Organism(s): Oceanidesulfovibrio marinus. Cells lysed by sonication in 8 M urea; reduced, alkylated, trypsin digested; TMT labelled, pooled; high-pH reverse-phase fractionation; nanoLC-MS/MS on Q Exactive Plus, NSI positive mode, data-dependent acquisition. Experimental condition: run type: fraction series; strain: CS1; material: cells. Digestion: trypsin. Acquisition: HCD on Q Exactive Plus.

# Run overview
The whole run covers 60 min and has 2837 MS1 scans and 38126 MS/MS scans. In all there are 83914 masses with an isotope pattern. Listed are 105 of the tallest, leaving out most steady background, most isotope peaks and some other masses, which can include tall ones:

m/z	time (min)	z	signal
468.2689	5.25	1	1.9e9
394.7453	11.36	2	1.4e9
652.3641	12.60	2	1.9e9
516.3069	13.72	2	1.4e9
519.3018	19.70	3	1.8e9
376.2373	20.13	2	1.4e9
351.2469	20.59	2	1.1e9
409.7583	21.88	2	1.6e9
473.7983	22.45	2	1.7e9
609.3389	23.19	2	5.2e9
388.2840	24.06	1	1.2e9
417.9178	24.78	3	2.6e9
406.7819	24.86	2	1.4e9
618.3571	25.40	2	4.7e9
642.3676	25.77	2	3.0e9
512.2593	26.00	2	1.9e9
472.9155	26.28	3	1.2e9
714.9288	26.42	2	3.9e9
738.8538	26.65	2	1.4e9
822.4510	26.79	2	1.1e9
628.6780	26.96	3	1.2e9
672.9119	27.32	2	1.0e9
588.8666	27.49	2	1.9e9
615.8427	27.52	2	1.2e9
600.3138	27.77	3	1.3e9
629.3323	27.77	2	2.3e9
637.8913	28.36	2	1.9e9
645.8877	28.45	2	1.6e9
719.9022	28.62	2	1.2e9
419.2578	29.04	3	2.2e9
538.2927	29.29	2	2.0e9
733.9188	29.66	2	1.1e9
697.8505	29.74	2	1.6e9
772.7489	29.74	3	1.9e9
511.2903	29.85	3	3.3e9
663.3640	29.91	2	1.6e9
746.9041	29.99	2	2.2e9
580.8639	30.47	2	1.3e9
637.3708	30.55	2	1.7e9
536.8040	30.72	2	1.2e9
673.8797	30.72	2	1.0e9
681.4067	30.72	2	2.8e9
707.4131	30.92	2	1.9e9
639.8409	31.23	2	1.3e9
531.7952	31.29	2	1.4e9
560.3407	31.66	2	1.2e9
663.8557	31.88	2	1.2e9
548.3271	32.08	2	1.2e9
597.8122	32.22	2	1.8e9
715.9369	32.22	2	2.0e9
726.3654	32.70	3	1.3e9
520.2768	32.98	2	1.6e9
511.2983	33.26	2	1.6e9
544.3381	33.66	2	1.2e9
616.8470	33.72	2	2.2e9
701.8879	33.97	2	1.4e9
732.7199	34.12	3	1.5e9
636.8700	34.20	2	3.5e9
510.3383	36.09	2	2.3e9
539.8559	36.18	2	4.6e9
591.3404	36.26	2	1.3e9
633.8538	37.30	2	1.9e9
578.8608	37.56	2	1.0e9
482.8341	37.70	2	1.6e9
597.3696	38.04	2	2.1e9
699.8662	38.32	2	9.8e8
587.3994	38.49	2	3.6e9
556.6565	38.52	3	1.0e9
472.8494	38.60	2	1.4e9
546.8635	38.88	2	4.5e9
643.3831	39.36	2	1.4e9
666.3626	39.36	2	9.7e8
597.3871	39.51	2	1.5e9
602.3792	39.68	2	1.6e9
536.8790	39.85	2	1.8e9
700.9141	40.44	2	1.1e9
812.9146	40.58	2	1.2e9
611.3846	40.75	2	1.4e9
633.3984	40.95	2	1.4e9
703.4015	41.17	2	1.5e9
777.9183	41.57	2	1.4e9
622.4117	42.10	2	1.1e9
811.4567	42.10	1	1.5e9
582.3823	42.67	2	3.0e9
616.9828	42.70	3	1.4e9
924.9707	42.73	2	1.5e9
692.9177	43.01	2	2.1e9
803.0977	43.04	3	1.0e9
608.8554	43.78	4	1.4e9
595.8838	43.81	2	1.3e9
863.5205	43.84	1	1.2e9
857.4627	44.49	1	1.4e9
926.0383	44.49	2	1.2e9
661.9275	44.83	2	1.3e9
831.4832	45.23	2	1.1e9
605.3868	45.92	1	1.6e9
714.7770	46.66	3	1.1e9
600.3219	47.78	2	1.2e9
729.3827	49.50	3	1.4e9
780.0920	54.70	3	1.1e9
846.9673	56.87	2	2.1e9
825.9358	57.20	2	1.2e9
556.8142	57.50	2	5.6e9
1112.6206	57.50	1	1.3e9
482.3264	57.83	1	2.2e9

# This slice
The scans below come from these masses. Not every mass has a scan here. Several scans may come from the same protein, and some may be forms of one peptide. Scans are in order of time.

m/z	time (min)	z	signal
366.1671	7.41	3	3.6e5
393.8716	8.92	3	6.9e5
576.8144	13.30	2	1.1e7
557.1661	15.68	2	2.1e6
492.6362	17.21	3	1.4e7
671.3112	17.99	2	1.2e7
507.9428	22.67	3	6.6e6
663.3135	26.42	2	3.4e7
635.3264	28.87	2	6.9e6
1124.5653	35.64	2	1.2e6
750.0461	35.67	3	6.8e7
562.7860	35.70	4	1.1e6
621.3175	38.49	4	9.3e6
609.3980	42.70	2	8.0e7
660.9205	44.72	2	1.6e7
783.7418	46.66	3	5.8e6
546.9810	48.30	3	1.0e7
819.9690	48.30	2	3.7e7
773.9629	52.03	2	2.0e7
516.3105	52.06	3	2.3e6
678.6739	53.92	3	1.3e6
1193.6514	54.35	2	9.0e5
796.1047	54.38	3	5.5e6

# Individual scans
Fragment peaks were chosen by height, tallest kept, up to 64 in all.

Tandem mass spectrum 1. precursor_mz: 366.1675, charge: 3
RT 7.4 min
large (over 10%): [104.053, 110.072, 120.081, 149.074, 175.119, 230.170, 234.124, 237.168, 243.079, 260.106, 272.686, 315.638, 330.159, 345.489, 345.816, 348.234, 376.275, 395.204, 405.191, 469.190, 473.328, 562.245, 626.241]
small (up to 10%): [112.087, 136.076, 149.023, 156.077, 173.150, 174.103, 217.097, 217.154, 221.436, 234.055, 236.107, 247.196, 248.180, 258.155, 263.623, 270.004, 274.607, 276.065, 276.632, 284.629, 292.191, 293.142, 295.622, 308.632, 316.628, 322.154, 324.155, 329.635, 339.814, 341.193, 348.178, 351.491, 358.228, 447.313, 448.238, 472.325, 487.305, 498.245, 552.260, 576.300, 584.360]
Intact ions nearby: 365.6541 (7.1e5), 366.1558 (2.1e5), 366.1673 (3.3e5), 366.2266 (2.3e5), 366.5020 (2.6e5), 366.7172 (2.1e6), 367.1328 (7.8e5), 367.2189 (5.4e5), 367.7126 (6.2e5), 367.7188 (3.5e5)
Proposed peptides: unassigned

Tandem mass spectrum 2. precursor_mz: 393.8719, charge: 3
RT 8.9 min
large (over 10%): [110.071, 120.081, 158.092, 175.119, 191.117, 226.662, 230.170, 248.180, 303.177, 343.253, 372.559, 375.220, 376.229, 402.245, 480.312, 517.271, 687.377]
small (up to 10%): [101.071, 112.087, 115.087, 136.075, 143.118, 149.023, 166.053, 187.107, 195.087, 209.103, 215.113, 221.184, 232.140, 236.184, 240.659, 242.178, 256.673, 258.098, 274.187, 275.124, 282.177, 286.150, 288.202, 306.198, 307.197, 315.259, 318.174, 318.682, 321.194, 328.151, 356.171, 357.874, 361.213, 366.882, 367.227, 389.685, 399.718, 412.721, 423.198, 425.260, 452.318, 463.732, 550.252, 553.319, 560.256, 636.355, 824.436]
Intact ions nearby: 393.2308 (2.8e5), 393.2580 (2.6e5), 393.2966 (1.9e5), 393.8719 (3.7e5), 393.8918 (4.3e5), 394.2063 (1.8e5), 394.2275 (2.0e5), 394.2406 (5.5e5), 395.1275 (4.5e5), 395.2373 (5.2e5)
Proposed peptides:
  FAHHGLDVAGR (confidence 99%)
Fragment annotation: H immonium 110.07 | R-NH3 immonium 112.09 | F immonium 120.08 | y1-NH3 158.09 | y1 175.12 | a2 191.12 | y2-NH3 215.11 | y2 232.14 | y3-NH3 286.15 | y3 303.18 | b3 356.17 | b7^2+ 389.69 | y4 402.25 | y8^2+ 412.72 | internal-HGLD 423.20 | y5 517.27 | b5 550.25 | y7 687.38 | y8 824.44

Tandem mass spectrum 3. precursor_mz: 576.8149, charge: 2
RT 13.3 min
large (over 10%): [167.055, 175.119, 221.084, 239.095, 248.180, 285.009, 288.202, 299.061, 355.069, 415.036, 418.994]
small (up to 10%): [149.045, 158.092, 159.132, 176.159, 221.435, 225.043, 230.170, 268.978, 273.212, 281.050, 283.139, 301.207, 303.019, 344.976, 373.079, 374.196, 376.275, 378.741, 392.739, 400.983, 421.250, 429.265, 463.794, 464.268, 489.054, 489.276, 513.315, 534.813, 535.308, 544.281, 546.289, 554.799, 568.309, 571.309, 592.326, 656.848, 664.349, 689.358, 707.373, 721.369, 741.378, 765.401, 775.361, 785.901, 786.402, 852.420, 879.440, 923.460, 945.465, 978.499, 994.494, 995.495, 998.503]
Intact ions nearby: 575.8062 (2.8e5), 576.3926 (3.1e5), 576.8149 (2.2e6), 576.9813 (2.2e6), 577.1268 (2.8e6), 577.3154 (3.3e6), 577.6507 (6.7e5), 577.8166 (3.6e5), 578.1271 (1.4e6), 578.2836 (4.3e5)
Proposed peptides:
  (tmt)-AYAETNVR (confidence 85%)
Fragment annotation: y1-NH3 158.09 | y1 175.12 | tag ion 230.17 | a1 273.21 | b1 301.21 | b2 464.27 | y4 489.28 | b3 535.31 | b4 664.35 | y6 689.36 | b5 765.40 | y7 852.42 | b6 879.44 | b7 978.50

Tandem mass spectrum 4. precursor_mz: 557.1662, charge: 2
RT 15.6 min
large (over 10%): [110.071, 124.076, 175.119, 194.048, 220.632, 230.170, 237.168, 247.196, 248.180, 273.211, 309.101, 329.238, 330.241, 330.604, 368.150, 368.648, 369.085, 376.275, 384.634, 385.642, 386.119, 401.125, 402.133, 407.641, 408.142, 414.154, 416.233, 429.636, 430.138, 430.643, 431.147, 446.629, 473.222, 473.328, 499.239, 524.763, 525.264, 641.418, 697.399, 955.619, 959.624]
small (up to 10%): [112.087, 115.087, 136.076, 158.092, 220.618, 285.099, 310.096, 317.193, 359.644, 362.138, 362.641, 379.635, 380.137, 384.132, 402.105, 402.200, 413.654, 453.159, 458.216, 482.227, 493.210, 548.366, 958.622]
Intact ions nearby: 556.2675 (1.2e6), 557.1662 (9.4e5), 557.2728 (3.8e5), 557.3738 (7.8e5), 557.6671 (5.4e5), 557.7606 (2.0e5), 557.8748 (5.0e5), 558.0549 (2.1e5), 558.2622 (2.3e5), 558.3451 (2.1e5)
Proposed peptides: no peptide assigned

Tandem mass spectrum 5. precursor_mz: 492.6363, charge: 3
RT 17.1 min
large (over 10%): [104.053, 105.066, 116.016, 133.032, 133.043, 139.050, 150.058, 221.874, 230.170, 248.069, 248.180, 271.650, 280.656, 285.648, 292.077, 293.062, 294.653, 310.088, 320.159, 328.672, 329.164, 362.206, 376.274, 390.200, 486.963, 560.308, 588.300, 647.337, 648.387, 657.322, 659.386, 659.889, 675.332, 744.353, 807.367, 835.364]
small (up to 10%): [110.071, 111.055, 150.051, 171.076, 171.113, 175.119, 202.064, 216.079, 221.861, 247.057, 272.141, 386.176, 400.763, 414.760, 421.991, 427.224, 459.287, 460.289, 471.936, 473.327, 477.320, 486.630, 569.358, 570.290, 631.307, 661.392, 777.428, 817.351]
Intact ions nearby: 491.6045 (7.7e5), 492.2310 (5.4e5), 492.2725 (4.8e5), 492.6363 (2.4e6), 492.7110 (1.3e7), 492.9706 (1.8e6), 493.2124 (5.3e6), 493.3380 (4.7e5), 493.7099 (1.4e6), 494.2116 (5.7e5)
Proposed peptides:
  (tmt)-RVTIEGNTK(tmt) (confidence 45%)
Fragment annotation: tag ion 230.17 | y1 376.27 | b5^2+ 414.76 | y2 477.32 | parent-H2O^3+ 486.63 | parent-NH3^3+ 486.96 | b3-NH3 569.36 | y4 648.39 | y5 777.43

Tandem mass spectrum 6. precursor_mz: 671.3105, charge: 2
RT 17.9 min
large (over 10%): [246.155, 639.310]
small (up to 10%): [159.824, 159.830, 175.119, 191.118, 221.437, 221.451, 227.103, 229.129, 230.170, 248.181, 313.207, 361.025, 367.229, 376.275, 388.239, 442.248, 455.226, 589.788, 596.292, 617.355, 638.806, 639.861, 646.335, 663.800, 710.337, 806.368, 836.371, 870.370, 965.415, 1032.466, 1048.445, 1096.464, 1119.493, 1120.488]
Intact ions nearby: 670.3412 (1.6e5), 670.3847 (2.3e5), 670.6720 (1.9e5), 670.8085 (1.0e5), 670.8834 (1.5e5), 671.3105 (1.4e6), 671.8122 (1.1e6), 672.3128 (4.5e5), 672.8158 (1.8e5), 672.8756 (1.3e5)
Proposed peptides:
  (tmt)-M(ox)EGFC(cam)PEAR (confidence 99%)
Fragment annotation: y1 175.12 | y2-NH3 229.13 | tag ion 230.17 | y2 246.16 | b2-CH4SO 442.25 | y4-NH3 455.23 | parent-CH4SO^2+ 639.31 | b4-CH4SO 646.34 | b4 710.34 | b5-CH4SO 806.37 | y7 836.37 | b5 870.37 | y8 965.42 | b7-CH4SO 1032.47 | b7 1096.46

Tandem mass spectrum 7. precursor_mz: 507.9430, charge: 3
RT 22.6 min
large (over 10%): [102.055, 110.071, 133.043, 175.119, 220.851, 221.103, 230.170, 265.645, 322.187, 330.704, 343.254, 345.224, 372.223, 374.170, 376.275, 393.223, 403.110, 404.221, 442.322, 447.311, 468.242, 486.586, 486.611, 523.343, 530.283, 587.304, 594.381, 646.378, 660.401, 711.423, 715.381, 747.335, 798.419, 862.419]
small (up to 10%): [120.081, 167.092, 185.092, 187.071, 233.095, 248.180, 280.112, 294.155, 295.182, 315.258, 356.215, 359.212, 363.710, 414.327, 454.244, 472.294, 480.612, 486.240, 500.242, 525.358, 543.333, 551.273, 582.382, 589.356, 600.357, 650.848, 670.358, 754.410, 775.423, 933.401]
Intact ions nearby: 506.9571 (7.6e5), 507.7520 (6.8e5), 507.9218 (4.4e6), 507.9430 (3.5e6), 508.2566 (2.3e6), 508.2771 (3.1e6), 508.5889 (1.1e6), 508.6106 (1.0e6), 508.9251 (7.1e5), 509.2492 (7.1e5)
Proposed peptides:
  (tmt)-ELAGDM(ox)HFK(tmt) (confidence 99%)
Fragment annotation: E immonium 102.06 | H immonium 110.07 | F immonium 120.08 | tag ion 230.17 | y3^2+ 330.70 | b1 359.21 | y4-CH4SO^2+ 372.22 | y1 376.28 | y4^2+ 404.22 | b2 472.29 | parent-CH4SO^3+ 486.61 | b7^2+ 500.24 | y2 523.34 | b3 543.33 | b4 600.36 | y3 660.40 | b5 715.38 | b6-CH4SO 798.42 | b6 862.42
Probably co-isolated: (tmt)-IVM(ox)GEC(cam)GHAFR (3+), giving y1 175.12 | y2 322.19 | y3 393.22 | b2 442.32 | y4 530.28 | y5 587.30 | b3 589.36 | b4 646.38 | y6 747.34 | b5 775.42 | y8 933.40

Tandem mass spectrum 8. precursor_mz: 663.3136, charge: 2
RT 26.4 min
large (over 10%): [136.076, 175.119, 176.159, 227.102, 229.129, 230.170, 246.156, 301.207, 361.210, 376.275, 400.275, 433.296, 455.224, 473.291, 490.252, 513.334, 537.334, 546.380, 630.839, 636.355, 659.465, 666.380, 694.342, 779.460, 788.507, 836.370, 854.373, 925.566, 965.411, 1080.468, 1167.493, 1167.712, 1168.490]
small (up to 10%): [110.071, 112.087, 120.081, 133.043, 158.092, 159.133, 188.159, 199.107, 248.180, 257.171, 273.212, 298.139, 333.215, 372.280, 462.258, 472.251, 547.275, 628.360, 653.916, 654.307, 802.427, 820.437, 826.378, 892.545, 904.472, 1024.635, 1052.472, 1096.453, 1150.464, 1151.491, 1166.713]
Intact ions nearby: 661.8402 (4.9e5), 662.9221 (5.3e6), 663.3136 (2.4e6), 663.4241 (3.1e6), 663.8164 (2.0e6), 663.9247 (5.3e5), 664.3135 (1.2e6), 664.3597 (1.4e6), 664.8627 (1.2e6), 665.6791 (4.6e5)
Against scan 6, the neutral mass is about 15.99 Da lighter. The peaks in common include scan 6's y1, y2, y7 and y8. Shifted by that mass: that scan's b4 to 694.34, b5 to 854.37, b7 to 1080.47.
Proposed peptides:
  (tmt)-MEGFC(cam)PEAR (confidence 99%)
Fragment annotation: R-NH3 immonium 112.09 | F immonium 120.08 | C(cam) immonium 133.04 | y1-NH3 158.09 | y1 175.12 | y2-NH3 229.13 | tag ion 230.17 | y2 246.16 | internal-PEA 298.14 | a1 333.22 | b1 361.21 | y4-NH3 455.22 | a2 462.26 | y4 472.25 | b2 490.25 | b3 547.28 | parent-H2O^2+ 654.31 | b4 694.34 | a5 826.38 | y7 836.37 | b5 854.37 | y8 965.41 | a7 1052.47 | b7 1080.47
Probably co-isolated: (tmt)-AVHELIGK(tmt) (2+), giving y1 376.28 | b2 400.28 | y2 433.30 | b3 537.33 | y3 546.38 | y4 659.47 | b4 666.38 | b5 779.46 | y5 788.51 | b6 892.55 | y6 925.57 | y7 1024.64

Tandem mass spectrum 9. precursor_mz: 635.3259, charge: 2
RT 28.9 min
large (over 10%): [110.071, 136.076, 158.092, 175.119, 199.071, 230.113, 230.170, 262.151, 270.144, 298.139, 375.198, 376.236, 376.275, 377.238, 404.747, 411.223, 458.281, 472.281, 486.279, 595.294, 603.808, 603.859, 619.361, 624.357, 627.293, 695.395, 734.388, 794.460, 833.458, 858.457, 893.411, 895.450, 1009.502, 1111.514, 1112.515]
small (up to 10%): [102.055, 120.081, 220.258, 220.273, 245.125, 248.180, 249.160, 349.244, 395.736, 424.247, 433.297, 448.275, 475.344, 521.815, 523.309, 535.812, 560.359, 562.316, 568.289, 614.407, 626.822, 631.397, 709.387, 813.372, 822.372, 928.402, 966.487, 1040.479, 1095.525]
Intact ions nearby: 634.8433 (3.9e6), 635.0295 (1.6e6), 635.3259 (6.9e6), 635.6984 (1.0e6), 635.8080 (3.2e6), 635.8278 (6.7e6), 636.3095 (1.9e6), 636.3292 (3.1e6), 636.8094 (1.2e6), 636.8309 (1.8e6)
Proposed peptides:
  (tmt)-FAGGFADAER (confidence 99%)
Fragment annotation: E immonium 102.06 | F immonium 120.08 | y1-NH3 158.09 | y1 175.12 | tag ion 230.17 | a1 349.24 | y3 375.20 | b1 377.24 | b2 448.28 | b4 562.32 | b5 709.39 | y8 822.37 | y9 893.41 | b7 895.45 | b8 966.49 | b9 1095.53
Probably co-isolated: (tmt)-AVLTHGYVVDGEGK(tmt) (3+), giving y1 376.28 | y2 433.30 | b4 614.41 | y4 619.36 | y5 734.39 | y6 833.46

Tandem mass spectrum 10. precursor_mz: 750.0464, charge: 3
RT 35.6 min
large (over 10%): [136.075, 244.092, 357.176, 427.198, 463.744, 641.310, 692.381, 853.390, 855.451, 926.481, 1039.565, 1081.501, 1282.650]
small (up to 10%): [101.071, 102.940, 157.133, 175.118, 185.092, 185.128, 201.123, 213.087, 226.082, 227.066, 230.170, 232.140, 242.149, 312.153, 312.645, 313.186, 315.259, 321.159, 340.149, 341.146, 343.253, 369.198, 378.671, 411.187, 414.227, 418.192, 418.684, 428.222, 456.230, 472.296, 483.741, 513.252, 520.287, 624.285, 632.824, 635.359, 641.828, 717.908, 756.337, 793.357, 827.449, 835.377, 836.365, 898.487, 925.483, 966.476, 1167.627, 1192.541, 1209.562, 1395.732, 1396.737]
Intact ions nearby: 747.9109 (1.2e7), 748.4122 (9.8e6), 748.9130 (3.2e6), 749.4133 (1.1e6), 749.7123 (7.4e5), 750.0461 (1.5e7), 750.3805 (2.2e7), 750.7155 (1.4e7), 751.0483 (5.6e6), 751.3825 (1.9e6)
Proposed peptides:
  (tmt)-IEYGYALQDIPDQGSHGR (confidence 99%)
Fragment annotation: Q immonium 101.07 | Y immonium 136.08 | internal-AL-CO 157.13 | y1 175.12 | internal-PD-CO 185.09 | internal-AL 185.13 | internal-PD 213.09 | tag ion 230.17 | y2 232.14 | internal-LQ 242.15 | internal-QD 244.09 | y6-H2O^2+ 312.15 | y6-NH3^2+ 312.65 | internal-ALQ 313.19 | a1 315.26 | y6^2+ 321.16 | internal-PDQ 341.15 | b1 343.25 | internal-LQD 357.18 | y3 369.20 | y7^2+ 378.67 | y8-H2O^2+ 418.19 | y8-NH3^2+ 418.68 | y8^2+ 427.20 | y4 456.23 | b2 472.30 | y9^2+ 483.74 | y5 513.25 | y6-NH3 624.29 | b3 635.36 | y6 641.31 | b4 692.38 | y7 756.34 | a5 827.45 | y8-H2O 835.38 | y8-NH3 836.37 | y8 853.39 | b5 855.45 | a6 898.49 | b6 926.48 | y9 966.48 | b7 1039.57 | y10 1081.50 | b8 1167.63 | y11-NH3 1192.54 | y11 1209.56 | b9 1282.65 | b10 1395.73 | b10 iso1 1396.74

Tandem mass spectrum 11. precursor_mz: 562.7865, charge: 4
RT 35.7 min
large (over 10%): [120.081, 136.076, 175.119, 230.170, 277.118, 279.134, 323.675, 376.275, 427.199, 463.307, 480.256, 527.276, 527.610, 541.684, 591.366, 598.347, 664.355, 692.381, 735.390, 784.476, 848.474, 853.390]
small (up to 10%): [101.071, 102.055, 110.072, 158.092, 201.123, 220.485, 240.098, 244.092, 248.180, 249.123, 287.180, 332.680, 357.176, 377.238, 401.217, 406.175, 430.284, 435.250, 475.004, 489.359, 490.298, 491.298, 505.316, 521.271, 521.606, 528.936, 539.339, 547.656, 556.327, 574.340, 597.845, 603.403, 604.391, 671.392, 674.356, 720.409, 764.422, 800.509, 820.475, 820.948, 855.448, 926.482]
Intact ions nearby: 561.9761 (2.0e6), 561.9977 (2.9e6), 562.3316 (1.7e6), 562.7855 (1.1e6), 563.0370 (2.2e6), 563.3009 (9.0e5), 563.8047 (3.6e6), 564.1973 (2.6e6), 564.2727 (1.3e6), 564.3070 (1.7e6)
Same neutral mass as scan 10, in a different charge state and at about the same time. The peaks in common include scan 10's b4, b5, b6, y1, y8 and y8^2+.
Proposed peptides:
  (tmt)-IEYGYALQDIPDQGSHGR (confidence 90%)
Fragment annotation: Q immonium 101.07 | E immonium 102.06 | H immonium 110.07 | Y immonium 136.08 | y1-NH3 158.09 | y1 175.12 | tag ion 230.17 | y8^2+ 427.20 | b4 692.38 | y8 853.39 | b5 855.45 | b6 926.48

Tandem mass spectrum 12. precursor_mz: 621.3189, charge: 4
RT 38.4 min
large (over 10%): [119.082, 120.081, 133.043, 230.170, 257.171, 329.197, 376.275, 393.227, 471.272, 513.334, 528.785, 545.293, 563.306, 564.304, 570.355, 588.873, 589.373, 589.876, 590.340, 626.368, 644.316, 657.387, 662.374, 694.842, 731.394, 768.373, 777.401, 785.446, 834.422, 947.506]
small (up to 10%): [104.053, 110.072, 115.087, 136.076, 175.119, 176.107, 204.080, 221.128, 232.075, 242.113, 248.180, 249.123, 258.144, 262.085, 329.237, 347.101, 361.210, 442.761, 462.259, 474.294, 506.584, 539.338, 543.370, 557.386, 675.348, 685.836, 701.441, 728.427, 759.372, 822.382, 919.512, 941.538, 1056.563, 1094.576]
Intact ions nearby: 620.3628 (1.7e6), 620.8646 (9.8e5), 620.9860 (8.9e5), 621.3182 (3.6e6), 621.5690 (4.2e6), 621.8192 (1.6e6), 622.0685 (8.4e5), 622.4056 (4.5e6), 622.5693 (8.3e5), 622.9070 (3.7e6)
Proposed peptides: unassigned

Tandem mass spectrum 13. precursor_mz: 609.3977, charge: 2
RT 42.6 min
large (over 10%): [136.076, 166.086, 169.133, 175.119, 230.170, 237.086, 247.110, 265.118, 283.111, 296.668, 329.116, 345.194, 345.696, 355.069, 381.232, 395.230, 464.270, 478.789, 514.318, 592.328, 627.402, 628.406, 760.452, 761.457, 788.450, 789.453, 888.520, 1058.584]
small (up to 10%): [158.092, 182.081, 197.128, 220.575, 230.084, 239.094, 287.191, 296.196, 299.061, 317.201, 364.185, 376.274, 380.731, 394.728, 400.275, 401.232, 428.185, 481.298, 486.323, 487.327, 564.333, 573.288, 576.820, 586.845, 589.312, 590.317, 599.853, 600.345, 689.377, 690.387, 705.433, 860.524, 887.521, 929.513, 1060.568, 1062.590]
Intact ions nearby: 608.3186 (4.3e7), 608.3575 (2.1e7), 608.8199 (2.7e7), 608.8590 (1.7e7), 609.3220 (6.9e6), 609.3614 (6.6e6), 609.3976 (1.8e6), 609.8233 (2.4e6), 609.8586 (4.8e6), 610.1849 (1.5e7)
Proposed peptides:
  (tmt)-GLLSELK(tmt) (confidence 90%)
Fragment annotation: tag ion 230.17 | b1 287.19 | y1 376.27 | b2 400.28 | y4 705.43

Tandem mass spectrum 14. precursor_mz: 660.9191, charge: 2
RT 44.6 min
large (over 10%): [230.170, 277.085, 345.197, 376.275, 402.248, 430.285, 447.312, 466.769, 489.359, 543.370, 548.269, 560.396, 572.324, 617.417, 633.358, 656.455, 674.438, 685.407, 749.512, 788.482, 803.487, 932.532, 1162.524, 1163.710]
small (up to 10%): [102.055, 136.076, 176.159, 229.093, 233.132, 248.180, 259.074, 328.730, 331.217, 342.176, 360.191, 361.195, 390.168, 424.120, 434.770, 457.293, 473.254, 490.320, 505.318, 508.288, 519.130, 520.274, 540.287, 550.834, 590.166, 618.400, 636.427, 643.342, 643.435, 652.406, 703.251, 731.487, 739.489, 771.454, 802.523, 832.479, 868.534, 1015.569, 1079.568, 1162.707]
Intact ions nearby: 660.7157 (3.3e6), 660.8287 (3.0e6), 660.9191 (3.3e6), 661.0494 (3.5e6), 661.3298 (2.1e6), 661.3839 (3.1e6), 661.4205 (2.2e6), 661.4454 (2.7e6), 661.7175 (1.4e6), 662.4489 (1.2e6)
Proposed peptides:
  (tmt)-DQVLFLK(tmt) (confidence 99%)
Fragment annotation: tag ion 230.17 | b1 345.20 | y1 376.28 | b2 473.25 | y2 489.36 | b3 572.32 | y3 636.43 | parent-NH3^2+ 652.41 | b4 685.41 | y4 749.51 | b5 832.48
Probably co-isolated: (tmt)-TVILM(ox)EM(ox)INNIAK(tmt) (3+), giving b2 430.29 | y2 447.31 | b3 543.37 | y3 560.40 | b4 656.46 | y4 674.44 | y5 788.48 | b5 803.49 | b6 932.53 | b7 1079.57

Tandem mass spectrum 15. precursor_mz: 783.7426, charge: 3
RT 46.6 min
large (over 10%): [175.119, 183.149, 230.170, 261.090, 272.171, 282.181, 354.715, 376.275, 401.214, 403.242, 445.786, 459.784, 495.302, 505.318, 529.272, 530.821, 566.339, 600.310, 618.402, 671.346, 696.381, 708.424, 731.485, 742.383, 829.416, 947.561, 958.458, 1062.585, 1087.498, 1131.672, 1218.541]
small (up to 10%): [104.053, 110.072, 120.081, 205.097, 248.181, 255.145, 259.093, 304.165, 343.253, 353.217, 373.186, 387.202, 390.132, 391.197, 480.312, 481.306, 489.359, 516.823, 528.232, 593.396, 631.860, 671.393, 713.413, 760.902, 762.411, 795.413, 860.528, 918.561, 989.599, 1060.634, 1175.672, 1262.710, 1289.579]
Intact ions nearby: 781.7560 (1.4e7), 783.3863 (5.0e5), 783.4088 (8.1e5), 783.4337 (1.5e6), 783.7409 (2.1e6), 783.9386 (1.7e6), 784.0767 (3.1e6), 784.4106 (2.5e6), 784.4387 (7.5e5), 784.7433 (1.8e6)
Proposed peptides:
  (tmt)-LHLDPLAAAMEESAAAQEPR (confidence 99%)
Fragment annotation: M immonium 104.05 | H immonium 110.07 | y1 175.12 | tag ion 230.17 | y2-NH3 255.15 | internal-EE 259.09 | internal-ME 261.09 | y2 272.17 | internal-PLA 282.18 | b1 343.25 | internal-PLAA 353.22 | b4^2+ 354.72 | internal-MEE 390.13 | y3 401.21 | b5^2+ 403.24 | b6^2+ 459.78 | b2 480.31 | b7^2+ 495.30 | y4 529.27 | b8^2+ 530.82 | b9^2+ 566.34 | b3 593.40 | y5 600.31 | b10^2+ 631.86 | y6 671.35 | b11^2+ 696.38 | b4 708.42 | y7 742.38 | b12^2+ 760.90 | b13-H2O^2+ 795.41 | y8 829.42 | b6 918.56 | y9 958.46 | b7 989.60 | b8 1060.63 | y10 1087.50 | b9 1131.67 | y11 1218.54 | b10 1262.71 | y12 1289.58

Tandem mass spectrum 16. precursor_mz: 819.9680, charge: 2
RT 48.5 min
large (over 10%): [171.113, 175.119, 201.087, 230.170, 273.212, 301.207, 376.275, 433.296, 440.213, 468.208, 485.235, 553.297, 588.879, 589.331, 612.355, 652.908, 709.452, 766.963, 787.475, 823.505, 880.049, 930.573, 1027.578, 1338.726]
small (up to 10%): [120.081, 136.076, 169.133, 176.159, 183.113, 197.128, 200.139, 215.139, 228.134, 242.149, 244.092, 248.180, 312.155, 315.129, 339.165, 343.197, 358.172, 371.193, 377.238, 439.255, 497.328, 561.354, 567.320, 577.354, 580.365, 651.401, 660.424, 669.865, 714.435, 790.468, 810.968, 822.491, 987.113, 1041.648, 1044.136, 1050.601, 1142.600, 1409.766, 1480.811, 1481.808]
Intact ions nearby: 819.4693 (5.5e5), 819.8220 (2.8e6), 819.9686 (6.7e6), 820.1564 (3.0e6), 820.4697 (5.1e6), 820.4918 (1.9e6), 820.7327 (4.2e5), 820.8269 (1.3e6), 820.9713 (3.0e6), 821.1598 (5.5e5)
Proposed peptides:
  (tmt)-APVDPILDTIAER (confidence 99%)
Fragment annotation: internal-PV-CO 169.13 | y1 175.12 | internal-PV 197.13 | internal-AE 201.09 | internal-TI 215.14 | tag ion 230.17 | a1 273.21 | b1 301.21 | internal-PVD 312.16 | y3-NH3 358.17 | internal-DPIL 439.26 | b3 497.33 | y5 589.33 | b4 612.36 | y12^2+ 669.87 | parent-H2O^2+ 810.97 | b6 822.49 | y9 1027.58 | b8 1050.60 | y10 1142.60 | y12 1338.73

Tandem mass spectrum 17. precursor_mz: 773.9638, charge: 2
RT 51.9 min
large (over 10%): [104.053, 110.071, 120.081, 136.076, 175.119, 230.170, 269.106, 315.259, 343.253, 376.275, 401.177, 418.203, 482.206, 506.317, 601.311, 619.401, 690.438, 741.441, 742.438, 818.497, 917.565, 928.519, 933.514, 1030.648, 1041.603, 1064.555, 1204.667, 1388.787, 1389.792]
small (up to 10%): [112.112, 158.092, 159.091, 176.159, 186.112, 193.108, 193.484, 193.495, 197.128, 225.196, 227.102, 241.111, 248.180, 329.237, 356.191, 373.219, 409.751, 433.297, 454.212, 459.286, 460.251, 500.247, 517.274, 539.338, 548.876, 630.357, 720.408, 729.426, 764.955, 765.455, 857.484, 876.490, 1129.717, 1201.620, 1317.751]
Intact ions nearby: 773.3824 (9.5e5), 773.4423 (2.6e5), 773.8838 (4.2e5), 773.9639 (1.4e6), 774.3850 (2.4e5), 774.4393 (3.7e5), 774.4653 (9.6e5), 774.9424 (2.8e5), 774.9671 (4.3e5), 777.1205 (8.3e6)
Proposed peptides:
  (tmt)-IYLAQVLVGGER (confidence 99%)
Fragment annotation: Y immonium 136.08 | y1-NH3 158.09 | y1 175.12 | tag ion 230.17 | a1 315.26 | b1 343.25 | y4-NH3 401.18 | y4 418.20 | y5-NH3 500.25 | b2 506.32 | y5 517.27 | b3 619.40 | y6 630.36 | b4 690.44 | y7 729.43 | parent-H2O^2+ 764.96 | parent-NH3^2+ 765.46 | b5 818.50 | y8 857.48 | b6 917.57 | y9 928.52 | b7 1030.65 | y10 1041.60 | b8 1129.72 | y11 1204.67

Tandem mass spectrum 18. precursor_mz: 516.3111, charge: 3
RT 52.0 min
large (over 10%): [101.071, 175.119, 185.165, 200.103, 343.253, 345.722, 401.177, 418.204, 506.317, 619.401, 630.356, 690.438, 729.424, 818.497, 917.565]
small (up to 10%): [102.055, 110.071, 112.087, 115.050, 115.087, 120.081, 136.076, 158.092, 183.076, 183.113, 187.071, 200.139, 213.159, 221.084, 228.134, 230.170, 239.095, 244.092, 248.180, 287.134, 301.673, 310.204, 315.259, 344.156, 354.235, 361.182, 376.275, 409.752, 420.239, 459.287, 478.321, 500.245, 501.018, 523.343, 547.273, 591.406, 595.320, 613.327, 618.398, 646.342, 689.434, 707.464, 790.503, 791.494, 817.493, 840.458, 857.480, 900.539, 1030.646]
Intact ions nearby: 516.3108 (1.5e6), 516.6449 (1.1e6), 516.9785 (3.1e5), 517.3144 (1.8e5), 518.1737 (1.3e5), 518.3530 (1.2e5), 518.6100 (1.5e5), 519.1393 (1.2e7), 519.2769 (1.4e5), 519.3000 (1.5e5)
The same neutral mass as scan 17, in a different charge state and at about the same time. Shared peaks include that scan's b5, b6, b7, y1, y4, y6, y7 and y8.
Proposed peptides:
  (tmt)-IYLAQVLVGGER (confidence 99%)
Fragment annotation: Q immonium 101.07 | E immonium 102.06 | R-NH3 immonium 112.09 | internal-GG 115.05 | Y immonium 136.08 | y1-NH3 158.09 | y1 175.12 | internal-VL-CO 185.17 | internal-GE 187.07 | internal-AQ 200.10 | internal-QV-CO 200.14 | internal-VL 213.16 | internal-QV 228.13 | tag ion 230.17 | internal-GGE 244.09 | y2-NH3 287.13 | a1 315.26 | b1 343.25 | y3-NH3 344.16 | y3 361.18 | y4-NH3 401.18 | y4 418.20 | y8-H2O^2+ 420.24 | a2 478.32 | y5-NH3 500.25 | b2 506.32 | a3 591.41 | y6-NH3 613.33 | b3 619.40 | y6 630.36 | b4 690.44 | y7 729.42 | a5 790.50 | b5 818.50 | y8-NH3 840.46 | y8 857.48 | b6-NH3 900.54 | b6 917.57 | b7 1030.65

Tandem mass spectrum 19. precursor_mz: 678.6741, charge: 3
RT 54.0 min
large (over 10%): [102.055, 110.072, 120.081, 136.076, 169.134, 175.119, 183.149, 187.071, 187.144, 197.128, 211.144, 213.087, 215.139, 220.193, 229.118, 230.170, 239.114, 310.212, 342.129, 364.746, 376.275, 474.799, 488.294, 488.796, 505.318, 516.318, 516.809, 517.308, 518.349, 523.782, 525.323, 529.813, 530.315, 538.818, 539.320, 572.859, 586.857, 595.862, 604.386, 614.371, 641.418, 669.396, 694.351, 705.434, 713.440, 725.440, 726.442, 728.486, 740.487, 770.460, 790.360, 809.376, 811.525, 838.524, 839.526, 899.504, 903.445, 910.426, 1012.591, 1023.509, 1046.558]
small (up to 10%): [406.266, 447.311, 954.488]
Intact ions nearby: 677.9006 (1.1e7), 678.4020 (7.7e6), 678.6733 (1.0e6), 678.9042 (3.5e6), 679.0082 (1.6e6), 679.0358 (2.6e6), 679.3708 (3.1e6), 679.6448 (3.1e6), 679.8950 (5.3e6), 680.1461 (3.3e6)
Proposed peptides:
  (tmt)-ENMGELLSMLM(ox)LHDR (confidence 30%)
  (tmt)-ENMGELLSM(ox)LMLHDR (confidence 30%)
The site of the modification is ambiguous.
Fragment annotation, taking the likeliest candidate: E immonium 102.06 | H immonium 110.07 | y1 175.12 | tag ion 230.17 | b5 790.36 | b6 903.45 | y8-CH4SO 954.49

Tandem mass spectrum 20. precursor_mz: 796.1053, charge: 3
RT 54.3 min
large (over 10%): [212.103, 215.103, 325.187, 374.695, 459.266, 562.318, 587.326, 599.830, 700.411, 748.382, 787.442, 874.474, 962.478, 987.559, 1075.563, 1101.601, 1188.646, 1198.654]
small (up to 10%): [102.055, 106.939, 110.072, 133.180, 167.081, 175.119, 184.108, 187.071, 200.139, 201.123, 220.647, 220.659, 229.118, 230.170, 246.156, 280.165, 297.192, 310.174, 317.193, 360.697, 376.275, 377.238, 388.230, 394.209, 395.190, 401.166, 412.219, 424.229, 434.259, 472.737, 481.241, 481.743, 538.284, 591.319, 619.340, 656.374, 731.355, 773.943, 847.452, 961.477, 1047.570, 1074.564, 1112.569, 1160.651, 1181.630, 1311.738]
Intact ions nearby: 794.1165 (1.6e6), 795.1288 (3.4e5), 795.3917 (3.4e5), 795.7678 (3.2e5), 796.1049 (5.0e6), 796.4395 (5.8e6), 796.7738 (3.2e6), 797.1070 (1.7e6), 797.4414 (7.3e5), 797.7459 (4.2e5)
Proposed peptides:
  (tmt)-FGQGEVDILPNISSLQAAAAR (confidence 99%)
Fragment annotation: E immonium 102.06 | y1 175.12 | internal-PN-CO 184.11 | internal-GE 187.07 | internal-IS 201.12 | internal-PN 212.10 | internal-VD 215.10 | internal-EV 229.12 | tag ion 230.17 | y2 246.16 | y3 317.19 | internal-LPN 325.19 | b1 377.24 | y4 388.23 | internal-GEVD 401.17 | internal-PNIS 412.22 | b2 434.26 | y5 459.27 | b3 562.32 | y6 587.33 | y12-NH3^2+ 591.32 | y12^2+ 599.83 | b4 619.34 | y13^2+ 656.37 | y7 700.41 | b5-NH3 731.36 | b5 748.38 | y8 787.44 | b6 847.45 | y9 874.47 | b7 962.48 | y10 987.56 | a8 1047.57 | b8 1075.56 | y11 1101.60 | a9 1160.65 | y12-NH3 1181.63 | b9 1188.65 | y12 1198.65 | y13 1311.74

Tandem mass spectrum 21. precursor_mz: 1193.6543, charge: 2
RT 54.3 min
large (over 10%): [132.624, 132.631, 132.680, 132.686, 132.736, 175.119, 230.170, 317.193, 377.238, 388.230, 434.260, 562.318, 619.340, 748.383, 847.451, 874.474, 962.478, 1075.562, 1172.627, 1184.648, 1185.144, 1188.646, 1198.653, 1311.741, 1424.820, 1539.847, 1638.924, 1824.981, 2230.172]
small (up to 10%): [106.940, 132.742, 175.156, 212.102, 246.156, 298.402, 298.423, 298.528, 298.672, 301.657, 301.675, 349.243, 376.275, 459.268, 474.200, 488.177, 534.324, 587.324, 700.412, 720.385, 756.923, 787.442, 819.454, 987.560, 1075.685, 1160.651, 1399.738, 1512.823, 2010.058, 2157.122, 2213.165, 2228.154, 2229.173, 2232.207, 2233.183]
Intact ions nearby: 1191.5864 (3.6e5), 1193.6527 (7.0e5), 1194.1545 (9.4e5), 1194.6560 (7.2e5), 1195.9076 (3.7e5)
The same neutral mass as scan 20, in a different charge state and at about the same time. The peaks in common include scan 20's y5, y6, y7, y8, y9, y10, y12 and y13.
Proposed peptides:
  (tmt)-FGQGEVDILPNISSLQAAAAR (confidence 99%)
Fragment annotation: y1 175.12 | internal-PN 212.10 | tag ion 230.17 | y2 246.16 | y3 317.19 | a1 349.24 | b1 377.24 | y4 388.23 | b2 434.26 | y5 459.27 | a3 534.32 | b3 562.32 | y6 587.32 | b4 619.34 | y7 700.41 | a5 720.39 | b5 748.38 | y8 787.44 | a6 819.45 | b6 847.45 | y9 874.47 | b7 962.48 | y10 987.56 | b8 1075.56 | a9 1160.65 | parent-H2O^2+ 1184.65 | parent-NH3^2+ 1185.14 | b9 1188.65 | y12 1198.65 | y13 1311.74 | b11 1399.74 | y14 1424.82 | b12 1512.82 | y15 1539.85 | y16 1638.92 | y18 1824.98 | y20 2010.06

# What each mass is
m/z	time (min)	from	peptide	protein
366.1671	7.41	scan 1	no label	-
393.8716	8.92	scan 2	FAHHGLDVAGR	Molybdopterin-guanine dinucleotide biosynthesis protein MobB (A0A6P1ZEX9)
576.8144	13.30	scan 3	(tmt)-AYAETNVR	bamA
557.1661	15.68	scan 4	no label	-
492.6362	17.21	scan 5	(tmt)-RVTIEGNTK(tmt) (only a guess)	bamA, if the peptide is right
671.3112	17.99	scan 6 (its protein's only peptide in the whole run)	(tmt)-M(ox)EGFC(cam)PEAR	ilvB (rests on one peptide)
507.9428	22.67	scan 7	(tmt)-ELAGDM(ox)HFK(tmt)	cbiE
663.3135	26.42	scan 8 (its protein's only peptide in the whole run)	(tmt)-MEGFC(cam)PEAR	ilvB (rests on one peptide)
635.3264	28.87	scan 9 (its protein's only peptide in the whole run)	(tmt)-FAGGFADAER	PEP-utilising enzyme mobile domain-containing protein (A0A6P1ZCW1) (rests on one peptide)
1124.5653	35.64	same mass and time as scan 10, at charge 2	(tmt)-IEYGYALQDIPDQGSHGR	bamA
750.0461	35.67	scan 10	(tmt)-IEYGYALQDIPDQGSHGR	bamA
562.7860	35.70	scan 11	(tmt)-IEYGYALQDIPDQGSHGR	bamA
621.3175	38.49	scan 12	no label	-
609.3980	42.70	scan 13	(tmt)-GLLSELK(tmt)	Molybdopterin-guanine dinucleotide biosynthesis protein MobB (A0A6P1ZEX9)
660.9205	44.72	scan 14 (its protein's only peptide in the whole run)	(tmt)-DQVLFLK(tmt)	DUF2959 domain-containing protein (A0ABX6NH57) (rests on one peptide)
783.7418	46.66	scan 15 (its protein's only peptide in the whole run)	(tmt)-LHLDPLAAAMEESAAAQEPR	Xanthine dehydrogenase accessory factor (A0A6P1ZFK8) (rests on one peptide)
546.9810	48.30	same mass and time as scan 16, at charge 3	(tmt)-APVDPILDTIAER	cbiE
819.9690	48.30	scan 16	(tmt)-APVDPILDTIAER	cbiE
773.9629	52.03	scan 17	(tmt)-IYLAQVLVGGER	cbiE
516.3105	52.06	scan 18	(tmt)-IYLAQVLVGGER	cbiE
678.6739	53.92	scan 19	(tmt)-ENMGELLSMLM(ox)LHDR (only a guess)	cbiE, if the peptide is right
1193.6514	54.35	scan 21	(tmt)-FGQGEVDILPNISSLQAAAAR	cbiE
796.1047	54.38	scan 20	(tmt)-FGQGEVDILPNISSLQAAAAR	cbiE

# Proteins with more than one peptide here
- Scans 2 and 13: 2 peptides of Molybdopterin-guanine dinucleotide biosynthesis protein MobB (DQK91_14545, A0A6P1ZEX9). These scans cover residues 37-47 and 214-220 of its 232 residues.
- Scans 3, 10 and 11: 2 peptides of Outer membrane protein assembly factor BamA (bamA, A0A6P1ZCM2). These scans cover residues 460-467 and 866-883 of its 892 residues. Scan 5 may belong here too.
- Scans 7, 16, 17, 18, 20 and 21: 4 peptides of Bifunctional cobalt-precorrin-7 (C(5))-methyltransferase/cobalt-precorrin-6B (C(15))-methyltransferase (cbiE, A0A6P1ZIG4). These scans cover residues 60-71, 88-100, 128-148 and 425-433 of its 447 residues. Scan 19 may belong here too.